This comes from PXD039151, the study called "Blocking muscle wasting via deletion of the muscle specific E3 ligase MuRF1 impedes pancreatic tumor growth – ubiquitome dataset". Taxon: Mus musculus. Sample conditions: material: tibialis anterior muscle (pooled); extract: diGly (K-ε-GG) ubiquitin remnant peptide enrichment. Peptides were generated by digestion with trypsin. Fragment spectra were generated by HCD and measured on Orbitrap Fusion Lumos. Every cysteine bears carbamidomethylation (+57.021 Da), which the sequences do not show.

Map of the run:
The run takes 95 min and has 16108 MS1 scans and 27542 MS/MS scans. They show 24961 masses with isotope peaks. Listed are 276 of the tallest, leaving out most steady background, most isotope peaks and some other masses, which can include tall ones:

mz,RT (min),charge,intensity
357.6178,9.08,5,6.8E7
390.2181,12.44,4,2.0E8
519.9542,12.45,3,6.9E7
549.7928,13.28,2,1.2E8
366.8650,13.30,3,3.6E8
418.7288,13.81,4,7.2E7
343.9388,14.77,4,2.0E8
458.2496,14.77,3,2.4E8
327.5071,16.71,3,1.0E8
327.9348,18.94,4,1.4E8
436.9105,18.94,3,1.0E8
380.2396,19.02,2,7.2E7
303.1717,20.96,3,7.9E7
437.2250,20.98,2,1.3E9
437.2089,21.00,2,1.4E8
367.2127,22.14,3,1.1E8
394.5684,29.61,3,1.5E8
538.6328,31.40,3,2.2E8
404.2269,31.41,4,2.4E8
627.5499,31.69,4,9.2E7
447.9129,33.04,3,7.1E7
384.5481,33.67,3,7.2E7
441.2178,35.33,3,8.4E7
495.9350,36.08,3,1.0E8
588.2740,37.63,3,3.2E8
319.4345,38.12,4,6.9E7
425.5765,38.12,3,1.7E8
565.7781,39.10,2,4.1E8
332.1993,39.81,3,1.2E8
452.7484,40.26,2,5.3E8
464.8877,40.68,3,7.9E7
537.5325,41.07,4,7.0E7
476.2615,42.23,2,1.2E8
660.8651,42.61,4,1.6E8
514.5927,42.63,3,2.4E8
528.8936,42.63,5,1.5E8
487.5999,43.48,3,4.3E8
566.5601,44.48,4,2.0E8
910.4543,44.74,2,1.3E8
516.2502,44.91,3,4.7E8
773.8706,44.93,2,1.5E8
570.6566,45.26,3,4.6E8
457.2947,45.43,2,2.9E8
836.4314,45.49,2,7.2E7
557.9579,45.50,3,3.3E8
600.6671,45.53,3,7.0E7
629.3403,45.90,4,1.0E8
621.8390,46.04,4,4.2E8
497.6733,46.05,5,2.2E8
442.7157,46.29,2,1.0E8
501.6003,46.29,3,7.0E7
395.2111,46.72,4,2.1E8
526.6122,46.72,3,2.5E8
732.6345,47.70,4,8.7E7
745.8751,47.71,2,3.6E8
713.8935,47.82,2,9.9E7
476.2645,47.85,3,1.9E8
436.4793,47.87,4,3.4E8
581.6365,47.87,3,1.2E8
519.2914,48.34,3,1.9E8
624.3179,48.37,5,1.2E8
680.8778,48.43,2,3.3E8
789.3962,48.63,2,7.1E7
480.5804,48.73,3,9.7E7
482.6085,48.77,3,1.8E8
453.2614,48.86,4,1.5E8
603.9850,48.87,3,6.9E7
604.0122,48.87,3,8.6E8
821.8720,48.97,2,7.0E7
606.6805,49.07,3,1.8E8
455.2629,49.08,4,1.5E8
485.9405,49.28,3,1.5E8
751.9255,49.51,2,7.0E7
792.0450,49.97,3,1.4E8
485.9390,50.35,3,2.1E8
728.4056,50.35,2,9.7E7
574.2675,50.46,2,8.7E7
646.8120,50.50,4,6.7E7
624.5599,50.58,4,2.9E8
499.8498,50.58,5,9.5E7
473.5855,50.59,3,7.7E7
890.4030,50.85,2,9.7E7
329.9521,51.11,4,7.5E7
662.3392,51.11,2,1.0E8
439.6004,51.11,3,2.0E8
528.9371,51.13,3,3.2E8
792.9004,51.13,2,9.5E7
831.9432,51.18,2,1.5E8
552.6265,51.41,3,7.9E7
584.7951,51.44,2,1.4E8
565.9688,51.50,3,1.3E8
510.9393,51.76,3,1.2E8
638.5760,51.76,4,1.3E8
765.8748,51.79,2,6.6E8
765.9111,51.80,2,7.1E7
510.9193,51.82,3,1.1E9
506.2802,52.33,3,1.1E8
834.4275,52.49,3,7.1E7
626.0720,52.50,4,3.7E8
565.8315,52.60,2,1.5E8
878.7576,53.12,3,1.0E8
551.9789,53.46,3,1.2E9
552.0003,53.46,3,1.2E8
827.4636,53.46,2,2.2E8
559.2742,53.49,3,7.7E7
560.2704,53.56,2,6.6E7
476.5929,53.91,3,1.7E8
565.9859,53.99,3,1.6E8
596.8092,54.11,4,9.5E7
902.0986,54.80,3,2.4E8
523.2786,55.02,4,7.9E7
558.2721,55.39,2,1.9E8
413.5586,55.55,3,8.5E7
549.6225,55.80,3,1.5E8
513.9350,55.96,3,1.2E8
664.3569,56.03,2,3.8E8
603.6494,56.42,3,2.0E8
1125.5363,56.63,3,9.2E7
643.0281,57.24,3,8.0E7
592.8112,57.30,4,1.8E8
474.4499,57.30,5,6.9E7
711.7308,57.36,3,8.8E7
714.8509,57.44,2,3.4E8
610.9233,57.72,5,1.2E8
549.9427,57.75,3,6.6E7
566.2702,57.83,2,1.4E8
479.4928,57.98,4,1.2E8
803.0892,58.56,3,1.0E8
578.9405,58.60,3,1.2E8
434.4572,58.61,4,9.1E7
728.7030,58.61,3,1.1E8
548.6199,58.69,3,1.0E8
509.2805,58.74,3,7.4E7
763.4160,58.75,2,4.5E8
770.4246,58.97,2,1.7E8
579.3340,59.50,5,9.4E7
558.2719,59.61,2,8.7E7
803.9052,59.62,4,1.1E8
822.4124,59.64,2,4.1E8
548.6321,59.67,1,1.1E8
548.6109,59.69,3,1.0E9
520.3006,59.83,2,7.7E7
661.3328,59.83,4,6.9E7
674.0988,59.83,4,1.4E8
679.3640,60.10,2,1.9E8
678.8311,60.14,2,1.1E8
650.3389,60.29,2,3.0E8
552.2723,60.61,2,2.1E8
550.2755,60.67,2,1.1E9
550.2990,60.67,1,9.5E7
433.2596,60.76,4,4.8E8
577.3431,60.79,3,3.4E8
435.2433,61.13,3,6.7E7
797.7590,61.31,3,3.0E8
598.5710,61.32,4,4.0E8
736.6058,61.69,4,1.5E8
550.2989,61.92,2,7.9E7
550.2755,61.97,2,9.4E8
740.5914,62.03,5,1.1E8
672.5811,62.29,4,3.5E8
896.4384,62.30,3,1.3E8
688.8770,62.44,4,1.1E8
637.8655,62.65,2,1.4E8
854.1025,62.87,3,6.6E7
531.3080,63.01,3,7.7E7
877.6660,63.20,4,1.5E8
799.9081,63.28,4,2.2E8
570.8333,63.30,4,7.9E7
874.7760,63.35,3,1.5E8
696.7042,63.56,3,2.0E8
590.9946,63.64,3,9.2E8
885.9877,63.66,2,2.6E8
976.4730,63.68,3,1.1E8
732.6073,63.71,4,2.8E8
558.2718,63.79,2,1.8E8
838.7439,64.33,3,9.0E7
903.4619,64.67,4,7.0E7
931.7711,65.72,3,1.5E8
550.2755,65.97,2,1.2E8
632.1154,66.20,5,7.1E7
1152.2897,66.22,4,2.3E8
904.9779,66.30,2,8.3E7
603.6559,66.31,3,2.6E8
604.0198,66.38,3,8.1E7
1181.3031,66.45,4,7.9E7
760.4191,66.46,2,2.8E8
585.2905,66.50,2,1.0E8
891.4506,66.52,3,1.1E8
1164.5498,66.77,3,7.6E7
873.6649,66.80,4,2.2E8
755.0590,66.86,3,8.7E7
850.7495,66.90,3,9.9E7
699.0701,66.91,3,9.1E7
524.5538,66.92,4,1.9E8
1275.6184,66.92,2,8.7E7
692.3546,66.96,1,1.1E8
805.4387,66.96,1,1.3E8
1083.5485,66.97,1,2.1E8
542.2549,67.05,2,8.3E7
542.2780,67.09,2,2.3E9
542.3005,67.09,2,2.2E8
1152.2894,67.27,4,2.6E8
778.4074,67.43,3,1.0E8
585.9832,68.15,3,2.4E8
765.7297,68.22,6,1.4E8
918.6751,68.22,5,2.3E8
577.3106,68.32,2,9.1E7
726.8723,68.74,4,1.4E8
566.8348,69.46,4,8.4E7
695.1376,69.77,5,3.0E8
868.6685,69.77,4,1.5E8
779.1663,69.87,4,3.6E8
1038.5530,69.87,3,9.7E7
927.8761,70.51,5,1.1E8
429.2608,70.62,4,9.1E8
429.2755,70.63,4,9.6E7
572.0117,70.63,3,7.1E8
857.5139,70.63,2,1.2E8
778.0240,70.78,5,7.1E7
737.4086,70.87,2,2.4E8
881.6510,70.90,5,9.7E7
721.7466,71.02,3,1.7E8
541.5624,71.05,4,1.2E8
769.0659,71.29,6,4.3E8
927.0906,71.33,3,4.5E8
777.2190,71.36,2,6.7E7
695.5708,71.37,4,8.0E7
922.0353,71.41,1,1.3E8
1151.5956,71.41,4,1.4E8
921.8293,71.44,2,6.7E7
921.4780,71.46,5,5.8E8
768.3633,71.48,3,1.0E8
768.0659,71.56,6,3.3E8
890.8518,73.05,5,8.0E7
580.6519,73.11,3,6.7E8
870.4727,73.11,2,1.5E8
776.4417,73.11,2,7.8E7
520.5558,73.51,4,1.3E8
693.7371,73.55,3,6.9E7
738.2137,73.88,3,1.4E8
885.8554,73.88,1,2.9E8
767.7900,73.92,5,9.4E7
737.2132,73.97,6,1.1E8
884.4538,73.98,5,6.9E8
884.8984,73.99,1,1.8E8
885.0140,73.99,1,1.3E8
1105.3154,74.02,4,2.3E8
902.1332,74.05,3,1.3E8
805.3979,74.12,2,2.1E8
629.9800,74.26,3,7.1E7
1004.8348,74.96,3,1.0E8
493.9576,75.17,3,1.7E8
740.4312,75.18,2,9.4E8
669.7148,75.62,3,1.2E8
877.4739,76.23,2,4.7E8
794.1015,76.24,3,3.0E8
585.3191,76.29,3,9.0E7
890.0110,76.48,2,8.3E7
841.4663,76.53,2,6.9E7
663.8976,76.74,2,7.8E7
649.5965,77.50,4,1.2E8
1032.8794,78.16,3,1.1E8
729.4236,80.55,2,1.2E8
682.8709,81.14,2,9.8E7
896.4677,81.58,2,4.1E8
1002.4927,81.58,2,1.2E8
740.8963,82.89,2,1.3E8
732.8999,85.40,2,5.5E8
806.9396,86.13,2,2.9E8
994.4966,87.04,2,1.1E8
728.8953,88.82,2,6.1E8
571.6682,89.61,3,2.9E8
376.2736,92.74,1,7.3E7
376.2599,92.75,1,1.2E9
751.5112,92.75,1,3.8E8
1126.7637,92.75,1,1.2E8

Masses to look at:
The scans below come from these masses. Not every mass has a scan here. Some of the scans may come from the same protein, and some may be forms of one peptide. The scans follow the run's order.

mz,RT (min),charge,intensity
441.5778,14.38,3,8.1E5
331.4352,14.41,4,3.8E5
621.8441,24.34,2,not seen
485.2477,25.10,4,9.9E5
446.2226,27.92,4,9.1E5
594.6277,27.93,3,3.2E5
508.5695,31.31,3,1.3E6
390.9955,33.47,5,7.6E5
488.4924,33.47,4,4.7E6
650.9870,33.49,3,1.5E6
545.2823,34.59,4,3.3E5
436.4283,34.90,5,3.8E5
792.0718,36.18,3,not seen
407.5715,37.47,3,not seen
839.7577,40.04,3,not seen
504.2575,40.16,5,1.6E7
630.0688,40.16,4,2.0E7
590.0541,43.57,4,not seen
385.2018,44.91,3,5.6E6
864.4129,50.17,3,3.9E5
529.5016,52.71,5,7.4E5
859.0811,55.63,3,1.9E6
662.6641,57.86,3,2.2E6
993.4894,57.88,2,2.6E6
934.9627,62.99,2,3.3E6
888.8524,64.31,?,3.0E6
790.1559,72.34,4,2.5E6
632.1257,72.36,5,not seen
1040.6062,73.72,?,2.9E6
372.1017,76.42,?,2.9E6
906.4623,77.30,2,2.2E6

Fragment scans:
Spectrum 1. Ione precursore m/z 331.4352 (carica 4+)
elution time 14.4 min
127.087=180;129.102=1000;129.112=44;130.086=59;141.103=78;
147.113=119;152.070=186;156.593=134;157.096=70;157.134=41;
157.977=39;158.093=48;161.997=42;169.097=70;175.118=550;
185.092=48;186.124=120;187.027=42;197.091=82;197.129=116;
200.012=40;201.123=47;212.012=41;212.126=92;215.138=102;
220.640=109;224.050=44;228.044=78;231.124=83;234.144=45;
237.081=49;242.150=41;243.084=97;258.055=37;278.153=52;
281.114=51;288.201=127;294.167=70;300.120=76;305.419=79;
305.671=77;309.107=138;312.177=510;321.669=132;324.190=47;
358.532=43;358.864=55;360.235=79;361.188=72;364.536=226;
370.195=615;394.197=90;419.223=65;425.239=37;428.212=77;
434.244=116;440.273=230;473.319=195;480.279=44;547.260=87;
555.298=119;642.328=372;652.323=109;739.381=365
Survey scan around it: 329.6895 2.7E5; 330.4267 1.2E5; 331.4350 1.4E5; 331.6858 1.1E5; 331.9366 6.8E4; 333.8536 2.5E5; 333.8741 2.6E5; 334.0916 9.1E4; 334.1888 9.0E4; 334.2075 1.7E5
Fragment matches:
imm R: 129.112
y2++: 156.593
PS-CO internal: 157.096
y1-NH3: 158.093
y1: 175.118
PS internal: 185.092
a2: 186.124
b2-NH3: 197.091
y3-NH3++: 212.126
y3++: 220.640
y4++: 278.153
y2-H2O: 294.167
PSD internal: 300.120
y2: 312.177
y5++: 321.669
y6-H2O++: 361.188
y6++: 370.195
y7-H2O++: 425.239
KPSD internal: 428.212
y7++: 434.244
y3: 440.273
y4: 555.298
y5: 642.328
y6: 739.381
Call: NVEIKPSDKHR (confidence 99%)
Source protein: Titin (Ttn, A2ASS6)

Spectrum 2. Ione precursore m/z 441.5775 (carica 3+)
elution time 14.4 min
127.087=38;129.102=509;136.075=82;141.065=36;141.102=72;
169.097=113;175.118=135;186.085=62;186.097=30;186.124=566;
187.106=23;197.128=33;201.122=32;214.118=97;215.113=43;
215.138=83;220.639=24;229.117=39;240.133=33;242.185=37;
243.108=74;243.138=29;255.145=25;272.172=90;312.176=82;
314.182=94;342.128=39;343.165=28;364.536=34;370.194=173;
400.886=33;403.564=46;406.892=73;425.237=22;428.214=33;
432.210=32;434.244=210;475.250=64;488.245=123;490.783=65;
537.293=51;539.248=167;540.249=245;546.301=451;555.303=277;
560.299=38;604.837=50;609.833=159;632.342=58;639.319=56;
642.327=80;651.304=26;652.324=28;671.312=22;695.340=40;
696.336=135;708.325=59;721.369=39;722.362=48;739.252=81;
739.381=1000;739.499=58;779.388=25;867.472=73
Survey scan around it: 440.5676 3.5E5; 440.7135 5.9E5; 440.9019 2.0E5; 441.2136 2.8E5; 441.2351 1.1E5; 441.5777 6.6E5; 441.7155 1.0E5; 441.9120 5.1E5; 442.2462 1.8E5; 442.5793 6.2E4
Same neutral mass as scan 1, at another charge and at about the same time. Shared peaks include scan 1's y1, y2, y3++, y4, y5, y6, y6++ and y7++.
Fragment matches:
y1: 175.118
a2: 186.124
VE-CO internal: 201.122
b2: 214.118
y3++: 220.639
VE internal: 229.117
IK internal: 242.185
y2: 312.176
y6++: 370.194
y10+++: 403.564
y7-H2O++: 425.237
KPSD internal: 428.214
y7++: 434.244
y8++: 490.783
y4-H2O: 537.293
y9-H2O++: 546.301
y4: 555.303
y10++: 604.837
y5: 642.327
y6-H2O: 721.369
y6-NH3: 722.362
y6: 739.381
y7: 867.472
Call: NVEIKPSDKHR (confidence 99%)
Source protein: Titin (Ttn, A2ASS6)
Likely interfering peptide: GGAGVGSM[+15.9949]TK [z=2] - b3 186.085, b4 243.108, y5 539.248, y7 695.340

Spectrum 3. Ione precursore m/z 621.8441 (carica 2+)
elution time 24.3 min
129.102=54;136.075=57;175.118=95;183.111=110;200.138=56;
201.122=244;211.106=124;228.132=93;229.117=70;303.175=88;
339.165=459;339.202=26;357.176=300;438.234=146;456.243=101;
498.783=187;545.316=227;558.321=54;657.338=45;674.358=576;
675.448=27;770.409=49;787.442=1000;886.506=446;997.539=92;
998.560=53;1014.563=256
Fragment matches:
y1: 175.118
VQ-CO internal: 200.138
a2: 201.122
b2-H2O: 211.106
VQ internal: 228.132
b2: 229.117
y2: 303.175
b3-H2O: 339.165
b3: 357.176
b4-H2O: 438.234
b4: 456.243
y7-H2O++: 498.783
y3: 545.316
y4-NH3: 657.338
y4: 674.358
y5-NH3: 770.409
y5: 787.442
y6: 886.506
y7-NH3: 997.539
y7: 1014.563
Call: EVQVIEK[+114.0429]QR (confidence 99%)
Source protein: Titin (Ttn, A2ASS6)

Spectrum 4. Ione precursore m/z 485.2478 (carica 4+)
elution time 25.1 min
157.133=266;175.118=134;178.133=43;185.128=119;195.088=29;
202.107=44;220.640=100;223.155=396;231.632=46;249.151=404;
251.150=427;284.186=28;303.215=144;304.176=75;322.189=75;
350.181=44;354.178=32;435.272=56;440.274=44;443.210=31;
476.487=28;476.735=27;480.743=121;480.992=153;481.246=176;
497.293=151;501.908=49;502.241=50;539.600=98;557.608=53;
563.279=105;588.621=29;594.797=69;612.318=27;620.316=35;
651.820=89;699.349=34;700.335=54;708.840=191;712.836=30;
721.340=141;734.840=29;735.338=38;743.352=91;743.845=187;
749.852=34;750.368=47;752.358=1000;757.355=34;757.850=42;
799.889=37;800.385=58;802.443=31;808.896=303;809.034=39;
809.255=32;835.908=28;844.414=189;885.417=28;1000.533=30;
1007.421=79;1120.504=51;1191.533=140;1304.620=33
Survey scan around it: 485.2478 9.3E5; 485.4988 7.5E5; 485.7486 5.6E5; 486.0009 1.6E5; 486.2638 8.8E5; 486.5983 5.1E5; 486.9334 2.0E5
Fragment matches:
LA-CO internal: 157.133
y1: 175.118
LA internal: 185.128
GH internal: 195.088
y3++: 220.640
a2: 223.155
y4++: 249.151
b2: 251.150
y2: 303.215
b3-H2O: 304.176
b3: 322.189
y6++: 350.181
b4: 435.272
y3: 440.274
y8++: 443.210
precursor-H2O++++: 480.743
precursor-NH3++++: 480.992
precursor-NH3++++ M+1: 481.246
y4: 497.293
y13+++: 501.908
y13+++ M+1: 502.241
y14+++: 539.600
y15+++: 563.279
b16+++: 588.621
y10++: 594.797
y5: 612.318
b11++: 620.316
y11++: 651.820
y6: 699.349
y12-NH3++: 700.335
y12++: 708.840
b13-NH3++: 712.836
b13++: 721.340
y13-H2O++: 743.352
y13-NH3++: 743.845
b14++: 749.852
y13++: 752.358
y14-H2O++: 799.889
y14-NH3++: 800.385
y14++: 808.896
y15-NH3++: 835.908
y15++: 844.414
y8: 885.417
Call: HLALSNNFRGESDGHKR (confidence 99%)
Source protein: Titin (Ttn, A2ASS6)

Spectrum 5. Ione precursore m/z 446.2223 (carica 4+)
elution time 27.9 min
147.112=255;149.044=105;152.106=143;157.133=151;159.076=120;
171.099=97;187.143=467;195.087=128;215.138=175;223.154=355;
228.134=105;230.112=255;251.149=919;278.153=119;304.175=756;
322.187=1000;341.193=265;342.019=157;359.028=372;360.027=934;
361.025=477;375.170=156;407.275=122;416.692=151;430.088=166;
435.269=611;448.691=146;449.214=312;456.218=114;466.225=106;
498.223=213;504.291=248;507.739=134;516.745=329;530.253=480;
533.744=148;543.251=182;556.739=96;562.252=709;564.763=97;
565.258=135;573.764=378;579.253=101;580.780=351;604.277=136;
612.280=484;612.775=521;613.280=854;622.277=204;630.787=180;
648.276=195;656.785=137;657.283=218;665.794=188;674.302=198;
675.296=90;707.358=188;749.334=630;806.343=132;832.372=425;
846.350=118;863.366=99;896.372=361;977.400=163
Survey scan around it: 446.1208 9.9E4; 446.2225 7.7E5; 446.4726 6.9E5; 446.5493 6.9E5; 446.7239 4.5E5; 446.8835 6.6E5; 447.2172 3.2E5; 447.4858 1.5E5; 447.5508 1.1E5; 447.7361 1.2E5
Against scan 4, the neutral mass is about 156.10 Da lighter. Recurring here: that scan's b2, b3 and b4. Moved by the same mass, divided by the ion's charge: scan 4's y2 to 147.112 (y1 here), y4 to 341.193 (y3 here), y4++ to 171.099 (y3++ here), y5 to 456.218 (y4 here), y6 to 543.251 (y5 here).
Fragment matches:
y1: 147.112
y3++: 171.099
a2: 223.154
b2: 251.149
b3-H2O: 304.175
b3: 322.187
y3: 341.193
a4: 407.275
b4: 435.269
y4: 456.218
b5-H2O: 504.291
y9-H2O++: 507.739
y9++: 516.745
y5: 543.251
y10-H2O++: 564.763
y10-NH3++: 565.258
y10++: 573.764
y11-NH3++: 622.277
y11++: 630.787
y12-NH3++: 665.794
y12++: 674.302
Call: HLALSNNFRGESDGHK (confidence 99%)
Source protein: Titin (Ttn, A2ASS6)
Likely interfering peptide: LTGAVM[+15.9949]HYGNMK [z=3] - b2 215.138, y2 278.153, y4 449.214, y5 612.280, y6 749.334, y7 896.372

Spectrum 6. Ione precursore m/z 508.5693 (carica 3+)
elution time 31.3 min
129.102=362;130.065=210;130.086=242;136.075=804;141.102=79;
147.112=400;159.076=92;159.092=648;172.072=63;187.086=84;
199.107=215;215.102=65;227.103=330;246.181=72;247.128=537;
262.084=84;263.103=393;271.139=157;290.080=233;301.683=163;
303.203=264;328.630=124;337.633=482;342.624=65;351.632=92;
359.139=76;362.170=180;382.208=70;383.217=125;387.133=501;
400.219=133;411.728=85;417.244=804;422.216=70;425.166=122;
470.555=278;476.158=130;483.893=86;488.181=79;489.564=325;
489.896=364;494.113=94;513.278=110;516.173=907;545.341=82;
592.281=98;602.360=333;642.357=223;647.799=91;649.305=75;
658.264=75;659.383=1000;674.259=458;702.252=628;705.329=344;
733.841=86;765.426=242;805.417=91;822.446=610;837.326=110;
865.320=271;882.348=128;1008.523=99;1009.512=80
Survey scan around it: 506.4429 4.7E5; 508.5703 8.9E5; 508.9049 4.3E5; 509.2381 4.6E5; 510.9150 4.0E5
Fragment matches:
y1-H2O: 129.102
y1-NH3: 130.086
imm Y: 136.075
y1: 147.112
imm W: 159.092
NG internal: 172.072
a2: 199.107
b2: 227.103
y2: 246.181
EC-CO internal: 262.084
NGV internal: 271.139
EC internal: 290.080
y3: 303.203
a3: 359.139
b3: 387.133
y4-NH3: 400.219
y6++: 411.728
y4: 417.244
CEW internal: 476.158
a4: 488.181
K[+114.0429]NGV internal: 513.278
b4: 516.173
y5-NH3: 642.357
y9++: 649.305
y5: 659.383
a5: 674.259
b5: 702.252
y6-NH3: 805.417
y6: 822.446
a6: 837.326
b6: 865.320
y7: 1008.523
Call: PECEWYK[+114.0429]NGVK (confidence 99%)
Source protein: Titin (Ttn, A2ASS6)

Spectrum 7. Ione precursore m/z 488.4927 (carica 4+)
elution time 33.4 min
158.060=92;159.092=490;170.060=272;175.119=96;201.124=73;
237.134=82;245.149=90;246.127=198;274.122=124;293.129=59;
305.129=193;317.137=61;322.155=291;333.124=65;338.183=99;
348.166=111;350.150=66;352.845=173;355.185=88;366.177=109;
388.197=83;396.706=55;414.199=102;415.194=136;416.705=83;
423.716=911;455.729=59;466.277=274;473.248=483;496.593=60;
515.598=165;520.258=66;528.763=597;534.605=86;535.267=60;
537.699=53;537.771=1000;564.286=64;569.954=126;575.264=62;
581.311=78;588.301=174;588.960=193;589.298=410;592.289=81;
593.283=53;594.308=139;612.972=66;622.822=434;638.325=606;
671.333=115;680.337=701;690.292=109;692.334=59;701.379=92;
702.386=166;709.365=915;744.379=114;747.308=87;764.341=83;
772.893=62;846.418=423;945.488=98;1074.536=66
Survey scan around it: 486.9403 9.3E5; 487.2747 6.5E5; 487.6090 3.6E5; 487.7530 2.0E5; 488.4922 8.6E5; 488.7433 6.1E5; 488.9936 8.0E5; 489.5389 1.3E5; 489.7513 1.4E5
Fragment matches:
imm W: 159.092
y1: 175.119
VH internal: 237.134
a2: 322.155
y2: 338.183
EVH-H2O internal: 348.166
b2: 350.150
y6++: 355.185
EVH internal: 366.177
K[+114.0429]DG internal: 415.194
y7++: 423.716
y3: 466.277
y8++: 473.248
y9-H2O++: 528.763
y13+++: 534.605
y9++: 537.771
a3: 564.286
b3-NH3: 575.264
y4: 581.311
y14+++: 588.960
b3: 592.289
y10++: 594.308
y11++: 622.822
y5: 638.325
y12-H2O++: 671.333
y12++: 680.337
b4-NH3: 690.292
y6-NH3: 692.334
y6: 709.365
b5-NH3: 747.308
b5: 764.341
y7: 846.418
y8: 945.488
y9: 1074.536
Call: WYK[+114.0429]DGIEVHAGDKYR (confidence 99%)
Source protein: Titin (Ttn, A2ASS6)

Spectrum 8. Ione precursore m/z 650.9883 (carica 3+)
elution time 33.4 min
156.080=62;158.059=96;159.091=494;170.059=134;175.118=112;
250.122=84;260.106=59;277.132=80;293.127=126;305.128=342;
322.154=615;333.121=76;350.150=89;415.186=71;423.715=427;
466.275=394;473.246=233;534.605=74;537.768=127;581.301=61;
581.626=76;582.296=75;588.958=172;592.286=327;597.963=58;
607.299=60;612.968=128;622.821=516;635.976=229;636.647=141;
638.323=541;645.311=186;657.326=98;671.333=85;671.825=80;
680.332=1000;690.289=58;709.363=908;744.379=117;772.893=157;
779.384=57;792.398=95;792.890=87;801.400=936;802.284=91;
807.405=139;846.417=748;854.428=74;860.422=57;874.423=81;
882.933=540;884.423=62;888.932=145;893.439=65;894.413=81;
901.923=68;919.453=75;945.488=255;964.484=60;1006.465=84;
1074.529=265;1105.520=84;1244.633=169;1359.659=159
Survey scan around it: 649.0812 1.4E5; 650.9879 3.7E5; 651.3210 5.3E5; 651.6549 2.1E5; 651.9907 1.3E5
The same neutral mass as scan 7, at another charge and at about the same time. Shared peaks include scan 7's y8, y8++, y9, y9++, y11++, y12++, y13+++ and y14+++.
Fragment matches:
imm W: 159.091
y1: 175.118
a2: 322.154
b2: 350.150
y7++: 423.715
y3: 466.275
y8++: 473.246
y13+++: 534.605
y9++: 537.768
y4: 581.301
y14+++: 588.958
b3: 592.286
y11++: 622.821
y5: 638.323
precursor-NH3+++: 645.311
y12-H2O++: 671.333
y12-NH3++: 671.825
y12++: 680.332
b4-NH3: 690.289
y6: 709.363
y13-H2O++: 792.398
y13-NH3++: 792.890
y13++: 801.400
y7: 846.417
y14-NH3++: 874.423
y14++: 882.933
y8: 945.488
b7: 1006.465
y9: 1074.529
b8: 1105.520
y11: 1244.633
y12: 1359.659
Call: WYK[+114.0429]DGIEVHAGDKYR (confidence 99%)
Source protein: Titin (Ttn, A2ASS6)

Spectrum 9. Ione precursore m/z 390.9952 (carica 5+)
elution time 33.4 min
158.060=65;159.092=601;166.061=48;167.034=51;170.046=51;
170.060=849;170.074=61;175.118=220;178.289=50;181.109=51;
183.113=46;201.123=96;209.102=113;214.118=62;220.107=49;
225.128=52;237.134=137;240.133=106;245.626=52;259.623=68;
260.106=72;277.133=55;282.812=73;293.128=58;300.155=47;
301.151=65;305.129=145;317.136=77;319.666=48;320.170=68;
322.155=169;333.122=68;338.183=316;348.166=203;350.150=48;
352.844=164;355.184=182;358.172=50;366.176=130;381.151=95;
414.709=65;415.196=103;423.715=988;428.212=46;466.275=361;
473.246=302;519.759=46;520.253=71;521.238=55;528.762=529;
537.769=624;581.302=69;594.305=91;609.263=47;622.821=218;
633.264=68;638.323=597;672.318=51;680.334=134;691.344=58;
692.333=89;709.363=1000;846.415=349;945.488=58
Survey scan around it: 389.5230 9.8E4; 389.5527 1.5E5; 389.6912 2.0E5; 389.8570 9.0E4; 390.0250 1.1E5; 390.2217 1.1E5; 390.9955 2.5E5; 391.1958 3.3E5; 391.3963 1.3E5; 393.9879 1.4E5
Same neutral mass as scan 7, in a different charge state and at about the same time. Shared peaks include that scan's y7, y7++, y8, y8++, y9++, y10++, y11++ and y12++.
Fragment matches:
imm W: 159.092
y1: 175.118
HA-CO internal: 181.109
HA internal: 209.102
y3-NH3++: 225.128
VH internal: 237.134
y7+++: 282.812
GIE internal: 300.155
GDK internal: 301.151
y5++: 319.666
y2-H2O: 320.170
a2: 322.155
y2: 338.183
EVH-H2O internal: 348.166
b2: 350.150
y6++: 355.184
K[+114.0429]D internal: 358.172
EVH internal: 366.176
HAGD internal: 381.151
y7-H2O++: 414.709
y7-NH3++: 415.196
y7++: 423.715
y3: 466.275
y8++: 473.246
YK[+114.0429]D internal: 521.238
y9-H2O++: 528.762
y9++: 537.769
y4: 581.302
y10++: 594.305
y11++: 622.821
y5: 638.323
y12++: 680.334
y6-H2O: 691.344
y6-NH3: 692.333
y6: 709.363
y7: 846.415
y8: 945.488
Call: WYK[+114.0429]DGIEVHAGDKYR (confidence 99%)
Source protein: Titin (Ttn, A2ASS6)

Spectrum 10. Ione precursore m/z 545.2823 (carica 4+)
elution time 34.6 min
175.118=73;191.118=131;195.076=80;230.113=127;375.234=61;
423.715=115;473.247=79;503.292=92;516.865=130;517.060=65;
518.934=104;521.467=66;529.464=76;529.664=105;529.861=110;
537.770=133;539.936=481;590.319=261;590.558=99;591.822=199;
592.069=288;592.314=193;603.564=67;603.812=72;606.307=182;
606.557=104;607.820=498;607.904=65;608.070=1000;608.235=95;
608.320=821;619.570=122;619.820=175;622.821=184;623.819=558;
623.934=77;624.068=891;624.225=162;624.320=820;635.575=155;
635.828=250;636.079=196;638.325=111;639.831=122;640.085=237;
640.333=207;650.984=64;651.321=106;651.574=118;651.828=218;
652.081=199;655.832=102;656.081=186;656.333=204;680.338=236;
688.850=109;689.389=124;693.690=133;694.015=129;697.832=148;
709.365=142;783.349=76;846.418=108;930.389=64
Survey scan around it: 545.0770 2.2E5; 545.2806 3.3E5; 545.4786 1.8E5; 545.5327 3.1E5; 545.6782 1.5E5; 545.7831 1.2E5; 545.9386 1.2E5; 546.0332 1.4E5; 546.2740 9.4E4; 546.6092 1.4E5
Relative to scan 8, the neutral mass is about 227.16 Da heavier. Shared peaks include that scan's y5, y6, y7, y7++, y8++, y9++, y11++ and y12++.
Fragment matches:
y1: 175.118
y7++: 423.715
y8++: 473.247
y9++: 537.770
b9-H2O++: 608.320
y11++: 622.821
y5: 638.325
y12++: 680.338
y16+++: 693.690
y6: 709.365
y7: 846.418
Call: VK[+114.0429]WYKDGIEVHAGDKYR (confidence 55%) / VKWYK[+114.0429]DGIEVHAGDKYR (confidence 45%)
Source protein: Titin (Ttn, A2ASS6)

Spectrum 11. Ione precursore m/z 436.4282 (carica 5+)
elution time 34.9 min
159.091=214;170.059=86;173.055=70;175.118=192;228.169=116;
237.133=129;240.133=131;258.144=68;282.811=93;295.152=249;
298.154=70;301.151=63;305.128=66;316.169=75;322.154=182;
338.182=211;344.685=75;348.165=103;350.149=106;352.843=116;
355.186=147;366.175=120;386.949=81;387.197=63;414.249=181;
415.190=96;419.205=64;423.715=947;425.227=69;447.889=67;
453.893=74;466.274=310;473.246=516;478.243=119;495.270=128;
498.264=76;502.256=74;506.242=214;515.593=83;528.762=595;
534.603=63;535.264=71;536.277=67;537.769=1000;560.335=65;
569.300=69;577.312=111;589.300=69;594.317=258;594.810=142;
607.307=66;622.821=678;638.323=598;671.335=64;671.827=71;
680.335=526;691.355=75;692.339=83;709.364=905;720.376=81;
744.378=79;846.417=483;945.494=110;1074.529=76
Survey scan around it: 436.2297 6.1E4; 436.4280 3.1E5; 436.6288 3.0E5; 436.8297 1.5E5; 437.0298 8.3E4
Relative to scan 8, the neutral mass is about 227.16 Da heavier. Recurring here: that scan's y7++, y8, y8++, y9, y9++, y11++, y12++ and y13+++. Moved by the same mass: scan 8's b2 to 577.312 (b4 here).
Fragment matches:
imm W: 159.091
DG internal: 173.055
y1: 175.118
b2: 228.169
VH internal: 237.133
y7+++: 282.811
GDK internal: 301.151
WY-CO internal: 322.154
y2: 338.182
EVH-H2O internal: 348.165
WY internal: 350.149
y6++: 355.186
EVH internal: 366.175
b3: 414.249
K[+114.0429]DG internal: 415.190
y7++: 423.715
y12+++: 453.893
y3: 466.274
y8++: 473.246
KWY internal: 478.243
y9-H2O++: 528.762
y13+++: 534.603
y9++: 537.769
b4: 577.312
y10++: 594.317
y11++: 622.821
y5: 638.323
y12-H2O++: 671.335
y12-NH3++: 671.827
y12++: 680.335
y6-H2O: 691.355
y6-NH3: 692.339
y6: 709.364
KWYK[+114.0429] internal: 720.376
y7: 846.417
y8: 945.494
y9: 1074.529
Call: VKWYK[+114.0429]DGIEVHAGDKYR (confidence 95%)
Source protein: Titin (Ttn, A2ASS6)

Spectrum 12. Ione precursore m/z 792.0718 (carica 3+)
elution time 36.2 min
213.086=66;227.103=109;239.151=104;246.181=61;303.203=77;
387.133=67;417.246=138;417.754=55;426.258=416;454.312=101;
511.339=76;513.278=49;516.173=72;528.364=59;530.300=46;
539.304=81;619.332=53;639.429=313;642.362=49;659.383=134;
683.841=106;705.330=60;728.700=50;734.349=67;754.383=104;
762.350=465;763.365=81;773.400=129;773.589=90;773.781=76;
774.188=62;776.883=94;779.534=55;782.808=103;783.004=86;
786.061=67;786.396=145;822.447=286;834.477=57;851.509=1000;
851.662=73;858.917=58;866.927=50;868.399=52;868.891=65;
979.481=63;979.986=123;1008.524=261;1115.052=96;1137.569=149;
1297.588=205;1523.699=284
Against scan 6, this peptide measures about 850.51 Da heavier. The peaks in common include that scan's y2, y3, y4, y5, y6 and y7.
Fragment matches:
PD internal: 213.086
PE internal: 227.103
b2-NH3: 239.151
y2: 246.181
y3: 303.203
PEC internal: 387.133
y4: 417.246
b8++: 426.258
b4: 454.312
b5: 511.339
K[+114.0429]NGV internal: 513.278
PECE internal: 516.173
b10-H2O++: 530.300
b10++: 539.304
b6: 639.429
y5-NH3: 642.362
y5: 659.383
b12++: 683.841
y11++: 762.350
b13++: 776.883
precursor-H2O+++: 786.061
precursor-NH3+++: 786.396
y6: 822.447
b8-NH3: 834.477
b8: 851.509
b15++: 979.481
b15++ M+1: 979.986
y7: 1008.524
y8: 1137.569
y9: 1297.588
y11: 1523.699
Call: VRVVGKPDPECEWYK[+114.0429]NGVK (confidence 99%)
Source protein: Titin (Ttn, A2ASS6)

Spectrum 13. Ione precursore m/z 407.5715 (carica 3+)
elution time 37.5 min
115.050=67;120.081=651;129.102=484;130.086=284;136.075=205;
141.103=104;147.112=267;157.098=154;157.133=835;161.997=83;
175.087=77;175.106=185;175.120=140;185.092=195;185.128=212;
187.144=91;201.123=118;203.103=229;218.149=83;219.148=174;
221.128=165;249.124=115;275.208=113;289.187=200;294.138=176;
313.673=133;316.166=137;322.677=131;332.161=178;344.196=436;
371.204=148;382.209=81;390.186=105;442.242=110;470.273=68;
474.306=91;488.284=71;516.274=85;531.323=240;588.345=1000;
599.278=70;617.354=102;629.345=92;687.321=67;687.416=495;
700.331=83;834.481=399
Fragment matches:
imm F: 120.081
y1-H2O: 129.102
y1-NH3: 130.086
y1: 147.112
VG internal: 157.098
a2: 157.133
TT-CO internal: 175.106
TT-H2O internal: 185.092
b2: 185.128
y2-NH3: 201.123
TT internal: 203.103
y2: 218.149
TF-CO internal: 221.128
TF internal: 249.124
y3: 289.187
GK[+114.0429]A internal: 371.204
GK[+114.0429]AA internal: 442.242
VGK[+114.0429]A internal: 470.273
y4: 531.323
y5: 588.345
y6: 687.416
y7: 834.481
Call: ALTTFVGK[+114.0429]AAK (confidence 99%)
Source protein: Titin (Ttn, A2ASS6)

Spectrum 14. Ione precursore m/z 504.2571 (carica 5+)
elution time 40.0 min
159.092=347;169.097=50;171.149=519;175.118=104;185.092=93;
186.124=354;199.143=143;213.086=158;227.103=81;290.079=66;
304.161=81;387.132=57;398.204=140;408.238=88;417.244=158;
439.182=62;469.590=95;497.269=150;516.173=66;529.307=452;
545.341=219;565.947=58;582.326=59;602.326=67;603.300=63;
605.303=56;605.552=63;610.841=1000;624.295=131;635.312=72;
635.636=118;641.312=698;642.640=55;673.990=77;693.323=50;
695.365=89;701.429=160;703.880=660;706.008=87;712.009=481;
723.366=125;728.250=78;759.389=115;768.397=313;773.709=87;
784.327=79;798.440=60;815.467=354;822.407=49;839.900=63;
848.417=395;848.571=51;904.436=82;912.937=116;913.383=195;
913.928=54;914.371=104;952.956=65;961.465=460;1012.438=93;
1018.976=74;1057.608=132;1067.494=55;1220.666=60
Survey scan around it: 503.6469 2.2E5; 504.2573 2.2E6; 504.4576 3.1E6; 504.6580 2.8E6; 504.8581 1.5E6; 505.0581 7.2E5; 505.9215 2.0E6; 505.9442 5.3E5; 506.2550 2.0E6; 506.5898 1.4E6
Fragment matches:
imm W: 159.092
a2: 171.149
y1: 175.118
PD-CO internal: 185.092
GK internal: 186.124
b2: 199.143
PD internal: 213.086
PE internal: 227.103
EC internal: 290.079
y2: 304.161
PEC internal: 387.132
GKPD internal: 398.204
y7++: 408.238
y3: 417.244
PDPE internal: 439.182
y10+++: 469.590
PECE internal: 516.173
y8++: 529.307
y4: 545.341
y12+++: 565.947
y9-NH3++: 602.326
y9++: 610.841
y14+++: 641.312
y10-NH3++: 695.365
y6: 701.429
y10++: 703.880
y16+++: 712.009
PDPECE internal: 728.250
y11-H2O++: 759.389
y11++: 768.397
y18+++: 773.709
y7-NH3: 798.440
y7: 815.467
y12-NH3++: 839.900
y12++: 848.417
y13++: 912.937
y14-NH3++: 952.956
y14++: 961.465
y15++: 1018.976
y8: 1057.608
y16++: 1067.494
y9: 1220.666
Call: VVGKPDPECEWYK[+114.0429]NGVKIER (confidence 99%)
Source protein: Titin (Ttn, A2ASS6)

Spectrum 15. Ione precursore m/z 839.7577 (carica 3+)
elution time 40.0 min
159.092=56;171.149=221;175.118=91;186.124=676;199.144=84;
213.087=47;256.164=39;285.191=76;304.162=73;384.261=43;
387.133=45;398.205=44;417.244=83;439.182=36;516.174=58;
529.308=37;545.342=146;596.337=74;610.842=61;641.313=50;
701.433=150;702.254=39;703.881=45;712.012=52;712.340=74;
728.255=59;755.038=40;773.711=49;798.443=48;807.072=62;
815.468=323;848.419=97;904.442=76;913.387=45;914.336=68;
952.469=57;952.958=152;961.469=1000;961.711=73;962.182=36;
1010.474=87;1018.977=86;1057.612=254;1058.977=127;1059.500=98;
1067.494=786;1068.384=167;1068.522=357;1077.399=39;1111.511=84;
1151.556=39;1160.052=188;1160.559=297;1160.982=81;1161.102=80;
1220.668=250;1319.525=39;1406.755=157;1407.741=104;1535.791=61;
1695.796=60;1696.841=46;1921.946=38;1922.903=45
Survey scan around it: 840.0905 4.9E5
The same neutral mass as scan 14, in a different charge state and at about the same time. Shared peaks include scan 14's y9, y9++, y10++, y12++, y14++, y15++, y16++ and y18+++.
Fragment matches:
imm W: 159.092
a2: 171.149
y1: 175.118
GK internal: 186.124
b2: 199.144
PD internal: 213.087
b3: 256.164
VGK internal: 285.191
y2: 304.162
b4: 384.261
PEC internal: 387.133
GKPD internal: 398.205
y3: 417.244
PDPE internal: 439.182
PECE internal: 516.174
y8++: 529.308
y4: 545.342
b6: 596.337
y9++: 610.842
y6: 701.433
PECEW internal: 702.254
y10++: 703.881
PDPECE internal: 728.255
y18+++: 773.711
y7-NH3: 798.443
y7: 815.468
y12++: 848.419
y13-NH3++: 904.442
y14-H2O++: 952.469
y14-NH3++: 952.958
y14++: 961.469
y15-NH3++: 1010.474
y15++: 1018.977
y8: 1057.612
y16-NH3++: 1058.977
y16++: 1067.494
b10: 1111.511
y18-NH3++: 1151.556
y18++: 1160.052
y18++ M+1: 1160.559
y9: 1220.668
y10: 1406.755
y11: 1535.791
y12: 1695.796
y14: 1921.946
Call: VVGKPDPECEWYK[+114.0429]NGVKIER (confidence 99%)
Source protein: Titin (Ttn, A2ASS6)

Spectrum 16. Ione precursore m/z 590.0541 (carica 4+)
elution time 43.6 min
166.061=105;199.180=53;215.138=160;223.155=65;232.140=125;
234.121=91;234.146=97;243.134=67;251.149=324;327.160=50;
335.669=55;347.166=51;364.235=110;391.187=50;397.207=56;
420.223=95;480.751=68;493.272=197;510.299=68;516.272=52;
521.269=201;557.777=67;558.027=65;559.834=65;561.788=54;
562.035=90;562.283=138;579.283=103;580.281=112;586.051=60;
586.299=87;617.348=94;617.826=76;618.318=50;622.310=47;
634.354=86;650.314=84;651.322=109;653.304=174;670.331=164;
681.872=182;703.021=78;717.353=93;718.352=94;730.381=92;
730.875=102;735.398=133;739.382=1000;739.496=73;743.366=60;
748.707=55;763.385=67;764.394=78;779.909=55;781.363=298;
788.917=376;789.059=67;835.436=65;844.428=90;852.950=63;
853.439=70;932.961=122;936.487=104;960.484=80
Fragment matches:
TI internal: 215.138
a2: 223.155
y2: 234.146
LE internal: 243.134
b2: 251.149
b5++: 327.160
b3: 364.235
b6++: 391.187
y3: 420.223
b4: 493.272
y4: 521.269
y9++: 559.834
y10++: 617.348
y15+++: 622.310
y5: 634.354
b5: 653.304
y11++: 681.872
y17+++: 703.021
y12-H2O++: 730.381
y12-NH3++: 730.875
y6: 735.398
y12++: 739.382
y18+++: 748.707
y13-H2O++: 779.909
b6: 781.363
y13++: 788.917
y14-NH3++: 844.428
y14++: 852.950
y15++: 932.961
b16-H2O++: 960.484
Call: IHLECQVDEDRKVTITWSK (confidence 99%)
Source protein: Titin (Ttn, A2ASS6)

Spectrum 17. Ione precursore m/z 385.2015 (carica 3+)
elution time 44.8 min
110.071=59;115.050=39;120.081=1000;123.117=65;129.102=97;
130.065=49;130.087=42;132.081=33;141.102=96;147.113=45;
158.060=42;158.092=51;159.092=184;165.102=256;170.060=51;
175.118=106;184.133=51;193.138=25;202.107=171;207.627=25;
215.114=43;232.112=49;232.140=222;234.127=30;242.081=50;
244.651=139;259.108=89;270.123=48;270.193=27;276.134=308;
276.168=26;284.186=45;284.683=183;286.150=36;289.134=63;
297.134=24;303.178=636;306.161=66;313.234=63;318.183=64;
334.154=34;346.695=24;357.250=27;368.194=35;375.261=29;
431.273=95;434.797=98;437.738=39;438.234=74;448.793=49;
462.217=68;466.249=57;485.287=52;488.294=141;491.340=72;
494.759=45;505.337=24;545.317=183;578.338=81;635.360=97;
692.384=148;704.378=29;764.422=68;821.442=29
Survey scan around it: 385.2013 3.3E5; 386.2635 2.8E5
Fragment matches:
imm F: 120.081
y1-NH3: 158.092
imm W: 159.092
y1: 175.118
y2-NH3: 215.114
y2: 232.140
b2-NH3: 259.108
b2: 276.134
y3-NH3: 286.150
y3: 303.178
WF-CO internal: 306.161
WF internal: 334.154
y5++: 346.695
b3: 462.217
y4: 545.317
y5: 692.384
Call: FQWFK[+114.0429]AGR (confidence 99%)
Source protein: Titin (Ttn, A2ASS6)

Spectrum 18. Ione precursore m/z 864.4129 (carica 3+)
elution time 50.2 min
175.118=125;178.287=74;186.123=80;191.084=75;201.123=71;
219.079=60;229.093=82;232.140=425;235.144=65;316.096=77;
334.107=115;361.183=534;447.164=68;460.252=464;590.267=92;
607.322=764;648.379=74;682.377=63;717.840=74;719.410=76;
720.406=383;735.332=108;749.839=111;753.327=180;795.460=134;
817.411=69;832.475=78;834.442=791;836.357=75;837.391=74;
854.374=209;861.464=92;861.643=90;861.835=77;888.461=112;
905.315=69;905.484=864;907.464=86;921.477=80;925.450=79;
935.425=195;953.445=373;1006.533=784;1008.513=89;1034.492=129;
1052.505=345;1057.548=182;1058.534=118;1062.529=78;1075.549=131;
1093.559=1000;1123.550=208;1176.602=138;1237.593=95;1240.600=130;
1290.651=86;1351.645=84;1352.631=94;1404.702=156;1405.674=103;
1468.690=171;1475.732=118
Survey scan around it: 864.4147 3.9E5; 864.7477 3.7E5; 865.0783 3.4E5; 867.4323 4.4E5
Fragment matches:
y1: 175.118
GK internal: 186.123
a2: 191.084
TV internal: 201.123
b2: 219.079
GGN internal: 229.093
y2: 232.140
b3-H2O: 316.096
b3: 334.107
y3: 361.183
y4: 460.252
b6: 590.267
y5: 607.322
y6: 720.406
b15++: 749.839
b7: 753.327
y7-NH3: 817.411
y7: 834.442
b8-H2O: 836.357
b8: 854.374
y8-NH3: 888.461
y8: 905.484
a9: 925.450
b9-H2O: 935.425
b9: 953.445
y9: 1006.533
b10-H2O: 1034.492
b10: 1052.505
y10-H2O: 1075.549
y10: 1093.559
b11: 1123.550
y11-CH4SO: 1176.602
b13: 1237.593
y11: 1240.600
y12-CH4SO: 1290.651
b14: 1351.645
y14: 1468.690
y15-CH4SO: 1475.732
Call: MSDAGKYTVVAGGNM[+15.9949]STANLFVEGR (confidence 99%)
Source protein: Titin (Ttn, A2ASS6)

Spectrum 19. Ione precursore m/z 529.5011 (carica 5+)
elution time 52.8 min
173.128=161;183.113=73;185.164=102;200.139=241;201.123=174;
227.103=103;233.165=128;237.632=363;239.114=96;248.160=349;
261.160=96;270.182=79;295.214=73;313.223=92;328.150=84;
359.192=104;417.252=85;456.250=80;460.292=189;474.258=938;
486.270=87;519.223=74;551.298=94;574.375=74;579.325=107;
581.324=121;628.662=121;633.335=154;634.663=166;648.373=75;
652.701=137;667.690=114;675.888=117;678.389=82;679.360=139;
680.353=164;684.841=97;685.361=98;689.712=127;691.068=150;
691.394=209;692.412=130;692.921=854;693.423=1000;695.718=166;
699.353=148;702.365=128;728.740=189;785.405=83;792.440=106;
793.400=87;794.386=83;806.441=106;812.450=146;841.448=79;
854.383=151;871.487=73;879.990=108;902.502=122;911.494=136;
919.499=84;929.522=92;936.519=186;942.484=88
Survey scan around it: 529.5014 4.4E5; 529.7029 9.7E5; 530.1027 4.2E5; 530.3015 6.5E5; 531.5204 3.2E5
Fragment matches:
b2-NH3: 183.113
b2: 200.139
y4++: 237.632
y2: 248.160
b3-H2O: 295.214
b3: 313.223
PET internal: 328.150
y3-H2O: 359.192
y4-H2O: 456.250
b4: 460.292
y4: 474.258
y10++: 581.324
y17+++: 652.701
b18+++: 691.068
y18+++: 695.718
y6: 702.365
y19+++: 728.740
y15++: 871.487
y16-NH3++: 919.499
Call: AKLFVETLHITKTMKSIEVPETK (confidence 99%)
Source protein: Titin (Ttn, A2ASS6)

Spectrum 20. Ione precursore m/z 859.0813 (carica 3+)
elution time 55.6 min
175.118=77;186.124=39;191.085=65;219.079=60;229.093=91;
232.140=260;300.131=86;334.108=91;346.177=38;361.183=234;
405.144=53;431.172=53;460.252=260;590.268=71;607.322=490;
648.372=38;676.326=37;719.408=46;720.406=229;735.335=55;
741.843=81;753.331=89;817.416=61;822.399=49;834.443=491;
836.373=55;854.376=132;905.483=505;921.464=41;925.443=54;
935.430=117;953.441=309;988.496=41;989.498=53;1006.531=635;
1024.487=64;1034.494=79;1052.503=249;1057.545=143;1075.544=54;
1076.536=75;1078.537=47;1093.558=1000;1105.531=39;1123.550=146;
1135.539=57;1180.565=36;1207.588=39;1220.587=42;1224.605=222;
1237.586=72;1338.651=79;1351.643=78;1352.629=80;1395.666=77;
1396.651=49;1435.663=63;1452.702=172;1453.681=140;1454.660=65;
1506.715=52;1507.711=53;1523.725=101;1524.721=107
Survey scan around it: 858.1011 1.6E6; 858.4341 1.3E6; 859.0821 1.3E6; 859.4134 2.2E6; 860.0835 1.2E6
Relative to scan 18, the neutral mass is about 15.99 Da lighter. Shared peaks include scan 18's y3, y4, y5, y6, y7, y8, y9 and y10. Shifted by that mass, divided by the ion's charge: that scan's b15++ to 741.843, y11 to 1224.605, y14 to 1452.702.
Fragment matches:
y1: 175.118
GK internal: 186.124
a2: 191.085
b2: 219.079
GGN internal: 229.093
y2: 232.140
AGGN internal: 300.131
b3: 334.108
y3: 361.183
b4: 405.144
y4: 460.252
b6: 590.268
y5: 607.322
b14++: 676.326
y6: 720.406
b15++: 741.843
b7: 753.331
y7-NH3: 817.416
y7: 834.443
b8-H2O: 836.373
b8: 854.376
y8: 905.483
a9: 925.443
b9-H2O: 935.430
b9: 953.441
y9-NH3: 989.498
y9: 1006.531
b10-H2O: 1034.494
b10: 1052.503
y20++: 1057.545
y10-H2O: 1075.544
y10-NH3: 1076.536
y10: 1093.558
b11-H2O: 1105.531
b11: 1123.550
b12: 1180.565
y11-NH3: 1207.588
y11: 1224.605
b13: 1237.586
y12: 1338.651
b14: 1351.643
y13: 1395.666
y14-NH3: 1435.663
y14: 1452.702
y15-NH3: 1506.715
y15-NH3 M+1: 1507.711
y15: 1523.725
y15 M+1: 1524.721
Call: MSDAGKYTVVAGGNMSTANLFVEGR (confidence 99%)
Source protein: Titin (Ttn, A2ASS6)

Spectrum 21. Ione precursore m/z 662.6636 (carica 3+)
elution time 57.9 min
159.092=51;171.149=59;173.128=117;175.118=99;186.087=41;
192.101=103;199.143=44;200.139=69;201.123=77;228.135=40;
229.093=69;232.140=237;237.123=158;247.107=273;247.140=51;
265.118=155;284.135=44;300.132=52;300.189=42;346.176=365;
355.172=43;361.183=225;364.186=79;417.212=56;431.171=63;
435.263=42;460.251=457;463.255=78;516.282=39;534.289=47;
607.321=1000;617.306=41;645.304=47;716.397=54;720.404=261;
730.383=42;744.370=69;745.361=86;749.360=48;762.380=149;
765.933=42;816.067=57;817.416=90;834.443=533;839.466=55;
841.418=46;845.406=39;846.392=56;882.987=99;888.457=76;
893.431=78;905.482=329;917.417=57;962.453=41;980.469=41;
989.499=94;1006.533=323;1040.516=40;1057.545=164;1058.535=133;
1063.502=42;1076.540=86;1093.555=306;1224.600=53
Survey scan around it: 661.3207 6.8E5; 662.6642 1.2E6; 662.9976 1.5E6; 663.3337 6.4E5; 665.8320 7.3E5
Compared with scan 20, this peptide measures about 589.25 Da lighter. Shared peaks include that scan's y4, y5, y6, y7, y8, y9, y10 and y11. Shifted by that mass: scan 20's b8 to 265.118 (b2 here), b9 to 364.186 (b3 here), b10 to 463.255 (b4 here), b11 to 534.289 (b5 here), b14 to 762.380 (b8 here).
Fragment matches:
VV-CO internal: 171.149
TV-CO internal: 173.128
y1: 175.118
AN internal: 186.087
VV internal: 199.143
NL-CO internal: 200.139
TV internal: 201.123
NL internal: 228.135
GGN internal: 229.093
y2: 232.140
a2: 237.123
b2-H2O: 247.107
b2: 265.118
AGGN internal: 300.132
TVV internal: 300.189
b3-H2O: 346.176
y3: 361.183
b3: 364.186
y4: 460.251
b4: 463.255
b5-H2O: 516.282
b5: 534.289
y5: 607.321
y6: 720.404
b8-H2O: 744.370
b8-NH3: 745.361
b8: 762.380
y7-NH3: 817.416
y7: 834.443
y8-NH3: 888.457
b9: 893.431
y8: 905.482
y9-NH3: 989.499
y9: 1006.533
b11-H2O: 1063.502
y10-NH3: 1076.540
y10: 1093.555
y11: 1224.600
Call: YTVVAGGNMSTANLFVEGR (confidence 99%)
Source protein: Titin (Ttn, A2ASS6)

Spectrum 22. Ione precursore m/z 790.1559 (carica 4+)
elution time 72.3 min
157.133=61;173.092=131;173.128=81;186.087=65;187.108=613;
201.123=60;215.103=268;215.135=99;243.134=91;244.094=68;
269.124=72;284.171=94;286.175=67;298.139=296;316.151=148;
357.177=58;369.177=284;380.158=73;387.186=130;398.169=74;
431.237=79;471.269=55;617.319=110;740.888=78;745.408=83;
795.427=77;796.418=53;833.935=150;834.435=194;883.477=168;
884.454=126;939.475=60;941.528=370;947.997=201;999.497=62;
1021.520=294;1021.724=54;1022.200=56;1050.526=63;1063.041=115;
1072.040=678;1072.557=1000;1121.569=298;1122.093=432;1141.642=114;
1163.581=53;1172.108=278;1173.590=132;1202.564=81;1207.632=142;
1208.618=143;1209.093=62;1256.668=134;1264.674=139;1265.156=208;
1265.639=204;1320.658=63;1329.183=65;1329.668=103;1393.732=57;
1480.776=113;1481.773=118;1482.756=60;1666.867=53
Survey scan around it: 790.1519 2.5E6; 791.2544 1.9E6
Fragment matches:
TA internal: 173.092
VT-CO internal: 173.128
NA internal: 186.087
a2: 187.108
VT internal: 201.123
b2: 215.103
LE internal: 243.134
EN internal: 244.094
y2: 284.171
TAL internal: 286.175
b3-H2O: 298.139
b3: 316.151
LEN internal: 357.177
b4-H2O: 369.177
b4: 387.186
y3: 431.237
y7++: 471.269
y4: 617.319
y12++: 740.888
y5: 745.408
PVKWFH internal: 795.427
y14++: 833.935
y14++ M+1: 834.435
y15++: 883.477
y16-NH3++: 939.475
y7: 941.528
y16++: 947.997
y17++: 1021.520
y18-H2O++: 1063.041
y18++: 1072.040
y19++: 1121.569
y9: 1141.642
y20-NH3++: 1163.581
y20++: 1172.108
y21++: 1207.632
y10: 1256.668
y22++: 1264.674
y23-NH3++: 1320.658
y23++: 1329.183
y11: 1393.732
y12: 1480.776
y12 M+1: 1481.773
y14: 1666.867
Call: DVTALENATVTFEVSVSHDTVPVKWFHK at M+1 (confidence 95%)
Source protein: Titin (Ttn, A2ASS6)

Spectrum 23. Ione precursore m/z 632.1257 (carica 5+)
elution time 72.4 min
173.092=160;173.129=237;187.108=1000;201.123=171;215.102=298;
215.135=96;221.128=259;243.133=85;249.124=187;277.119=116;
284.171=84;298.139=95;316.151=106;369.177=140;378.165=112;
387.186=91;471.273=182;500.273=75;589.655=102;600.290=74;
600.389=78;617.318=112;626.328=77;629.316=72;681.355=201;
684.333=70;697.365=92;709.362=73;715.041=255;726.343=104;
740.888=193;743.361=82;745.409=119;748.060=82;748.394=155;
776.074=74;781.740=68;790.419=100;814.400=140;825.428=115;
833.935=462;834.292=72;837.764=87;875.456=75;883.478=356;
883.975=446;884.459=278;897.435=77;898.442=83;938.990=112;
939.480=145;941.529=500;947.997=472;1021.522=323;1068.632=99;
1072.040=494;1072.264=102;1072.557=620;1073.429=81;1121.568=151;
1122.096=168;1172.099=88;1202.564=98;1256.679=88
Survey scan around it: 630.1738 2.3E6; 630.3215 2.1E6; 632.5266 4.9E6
Fragment matches:
TA internal: 173.092
VT-CO internal: 173.129
a2: 187.108
VT internal: 201.123
b2: 215.102
TF-CO internal: 221.128
LE internal: 243.133
TF internal: 249.124
FE internal: 277.119
y2: 284.171
b3-H2O: 298.139
b3: 316.151
b4-H2O: 369.177
TFE internal: 378.165
b4: 387.186
y7++: 471.273
b5: 500.273
y4-NH3: 600.290
y4: 617.318
b6: 629.316
y17+++: 681.355
y11++: 697.365
y18+++: 715.041
b7-NH3: 726.343
y12++: 740.888
b7: 743.361
y5: 745.409
y19+++: 748.060
y19+++ M+1: 748.394
y20+++: 781.740
y13++: 790.419
b8: 814.400
y14-NH3++: 825.428
y14++: 833.935
y15++: 883.478
y15++ M+1: 883.975
b9-H2O: 897.435
b9-H2O M+1: 898.442
y16-H2O++: 938.990
y16-NH3++: 939.480
y7: 941.529
y16++: 947.997
y17++: 1021.522
y18++: 1072.040
y19++: 1121.568
y20++: 1172.099
y10: 1256.679
Call: DVTALENATVTFEVSVSHDTVPVKWFHK (confidence 99%)
Source protein: Titin (Ttn, A2ASS6)

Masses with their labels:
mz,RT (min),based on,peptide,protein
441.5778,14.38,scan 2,NVEIKPSDKHR,Ttn
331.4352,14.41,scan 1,NVEIKPSDKHR,Ttn
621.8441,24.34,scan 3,EVQVIEK[+114.0429]QR,Ttn
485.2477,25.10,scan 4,HLALSNNFRGESDGHKR,Ttn
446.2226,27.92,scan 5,HLALSNNFRGESDGHK,Ttn
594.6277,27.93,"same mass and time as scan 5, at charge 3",HLALSNNFRGESDGHK,Ttn
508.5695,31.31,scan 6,PECEWYK[+114.0429]NGVK,Ttn
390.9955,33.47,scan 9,WYK[+114.0429]DGIEVHAGDKYR,Ttn
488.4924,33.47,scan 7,WYK[+114.0429]DGIEVHAGDKYR,Ttn
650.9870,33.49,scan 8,WYK[+114.0429]DGIEVHAGDKYR,Ttn
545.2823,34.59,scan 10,VK[+114.0429]WYKDGIEVHAGDKYR (site uncertain),Ttn
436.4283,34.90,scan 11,VKWYK[+114.0429]DGIEVHAGDKYR,Ttn
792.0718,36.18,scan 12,VRVVGKPDPECEWYK[+114.0429]NGVK,Ttn
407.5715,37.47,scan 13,ALTTFVGK[+114.0429]AAK,Ttn
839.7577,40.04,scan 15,VVGKPDPECEWYK[+114.0429]NGVKIER,Ttn
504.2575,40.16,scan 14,VVGKPDPECEWYK[+114.0429]NGVKIER,Ttn
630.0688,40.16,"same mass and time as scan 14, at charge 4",VVGKPDPECEWYK[+114.0429]NGVKIER,Ttn
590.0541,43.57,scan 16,IHLECQVDEDRKVTITWSK,Ttn
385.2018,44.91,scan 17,FQWFK[+114.0429]AGR,Ttn
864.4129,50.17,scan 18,MSDAGKYTVVAGGNM[+15.9949]STANLFVEGR,Ttn
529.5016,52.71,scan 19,AKLFVETLHITKTMKSIEVPETK,Ttn
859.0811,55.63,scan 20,MSDAGKYTVVAGGNMSTANLFVEGR,Ttn
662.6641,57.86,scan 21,YTVVAGGNMSTANLFVEGR,Ttn
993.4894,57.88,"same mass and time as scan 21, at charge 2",YTVVAGGNMSTANLFVEGR,Ttn
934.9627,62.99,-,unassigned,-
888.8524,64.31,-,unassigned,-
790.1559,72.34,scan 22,DVTALENATVTFEVSVSHDTVPVKWFHK at M+1,Ttn
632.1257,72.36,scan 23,DVTALENATVTFEVSVSHDTVPVKWFHK,Ttn
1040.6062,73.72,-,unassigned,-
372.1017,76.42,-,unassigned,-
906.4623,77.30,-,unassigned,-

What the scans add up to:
- Scans 1, 2, 3, 4, 5, 6, 7, 8, 9, 10, 11, 12, 13, 14, 15, 16, 17, 18, 19, 20, 21, 22 and 23: 16 peptides of Titin (Ttn, A2ASS6). These scans cover residues 2105-2126, 2211-2227, 2664-2680, 2809-2847, 2881-2903, 3127-3151, 3161-3169, 4375-4382, 4447-4457 and 4549-4567 of its 35213 residues.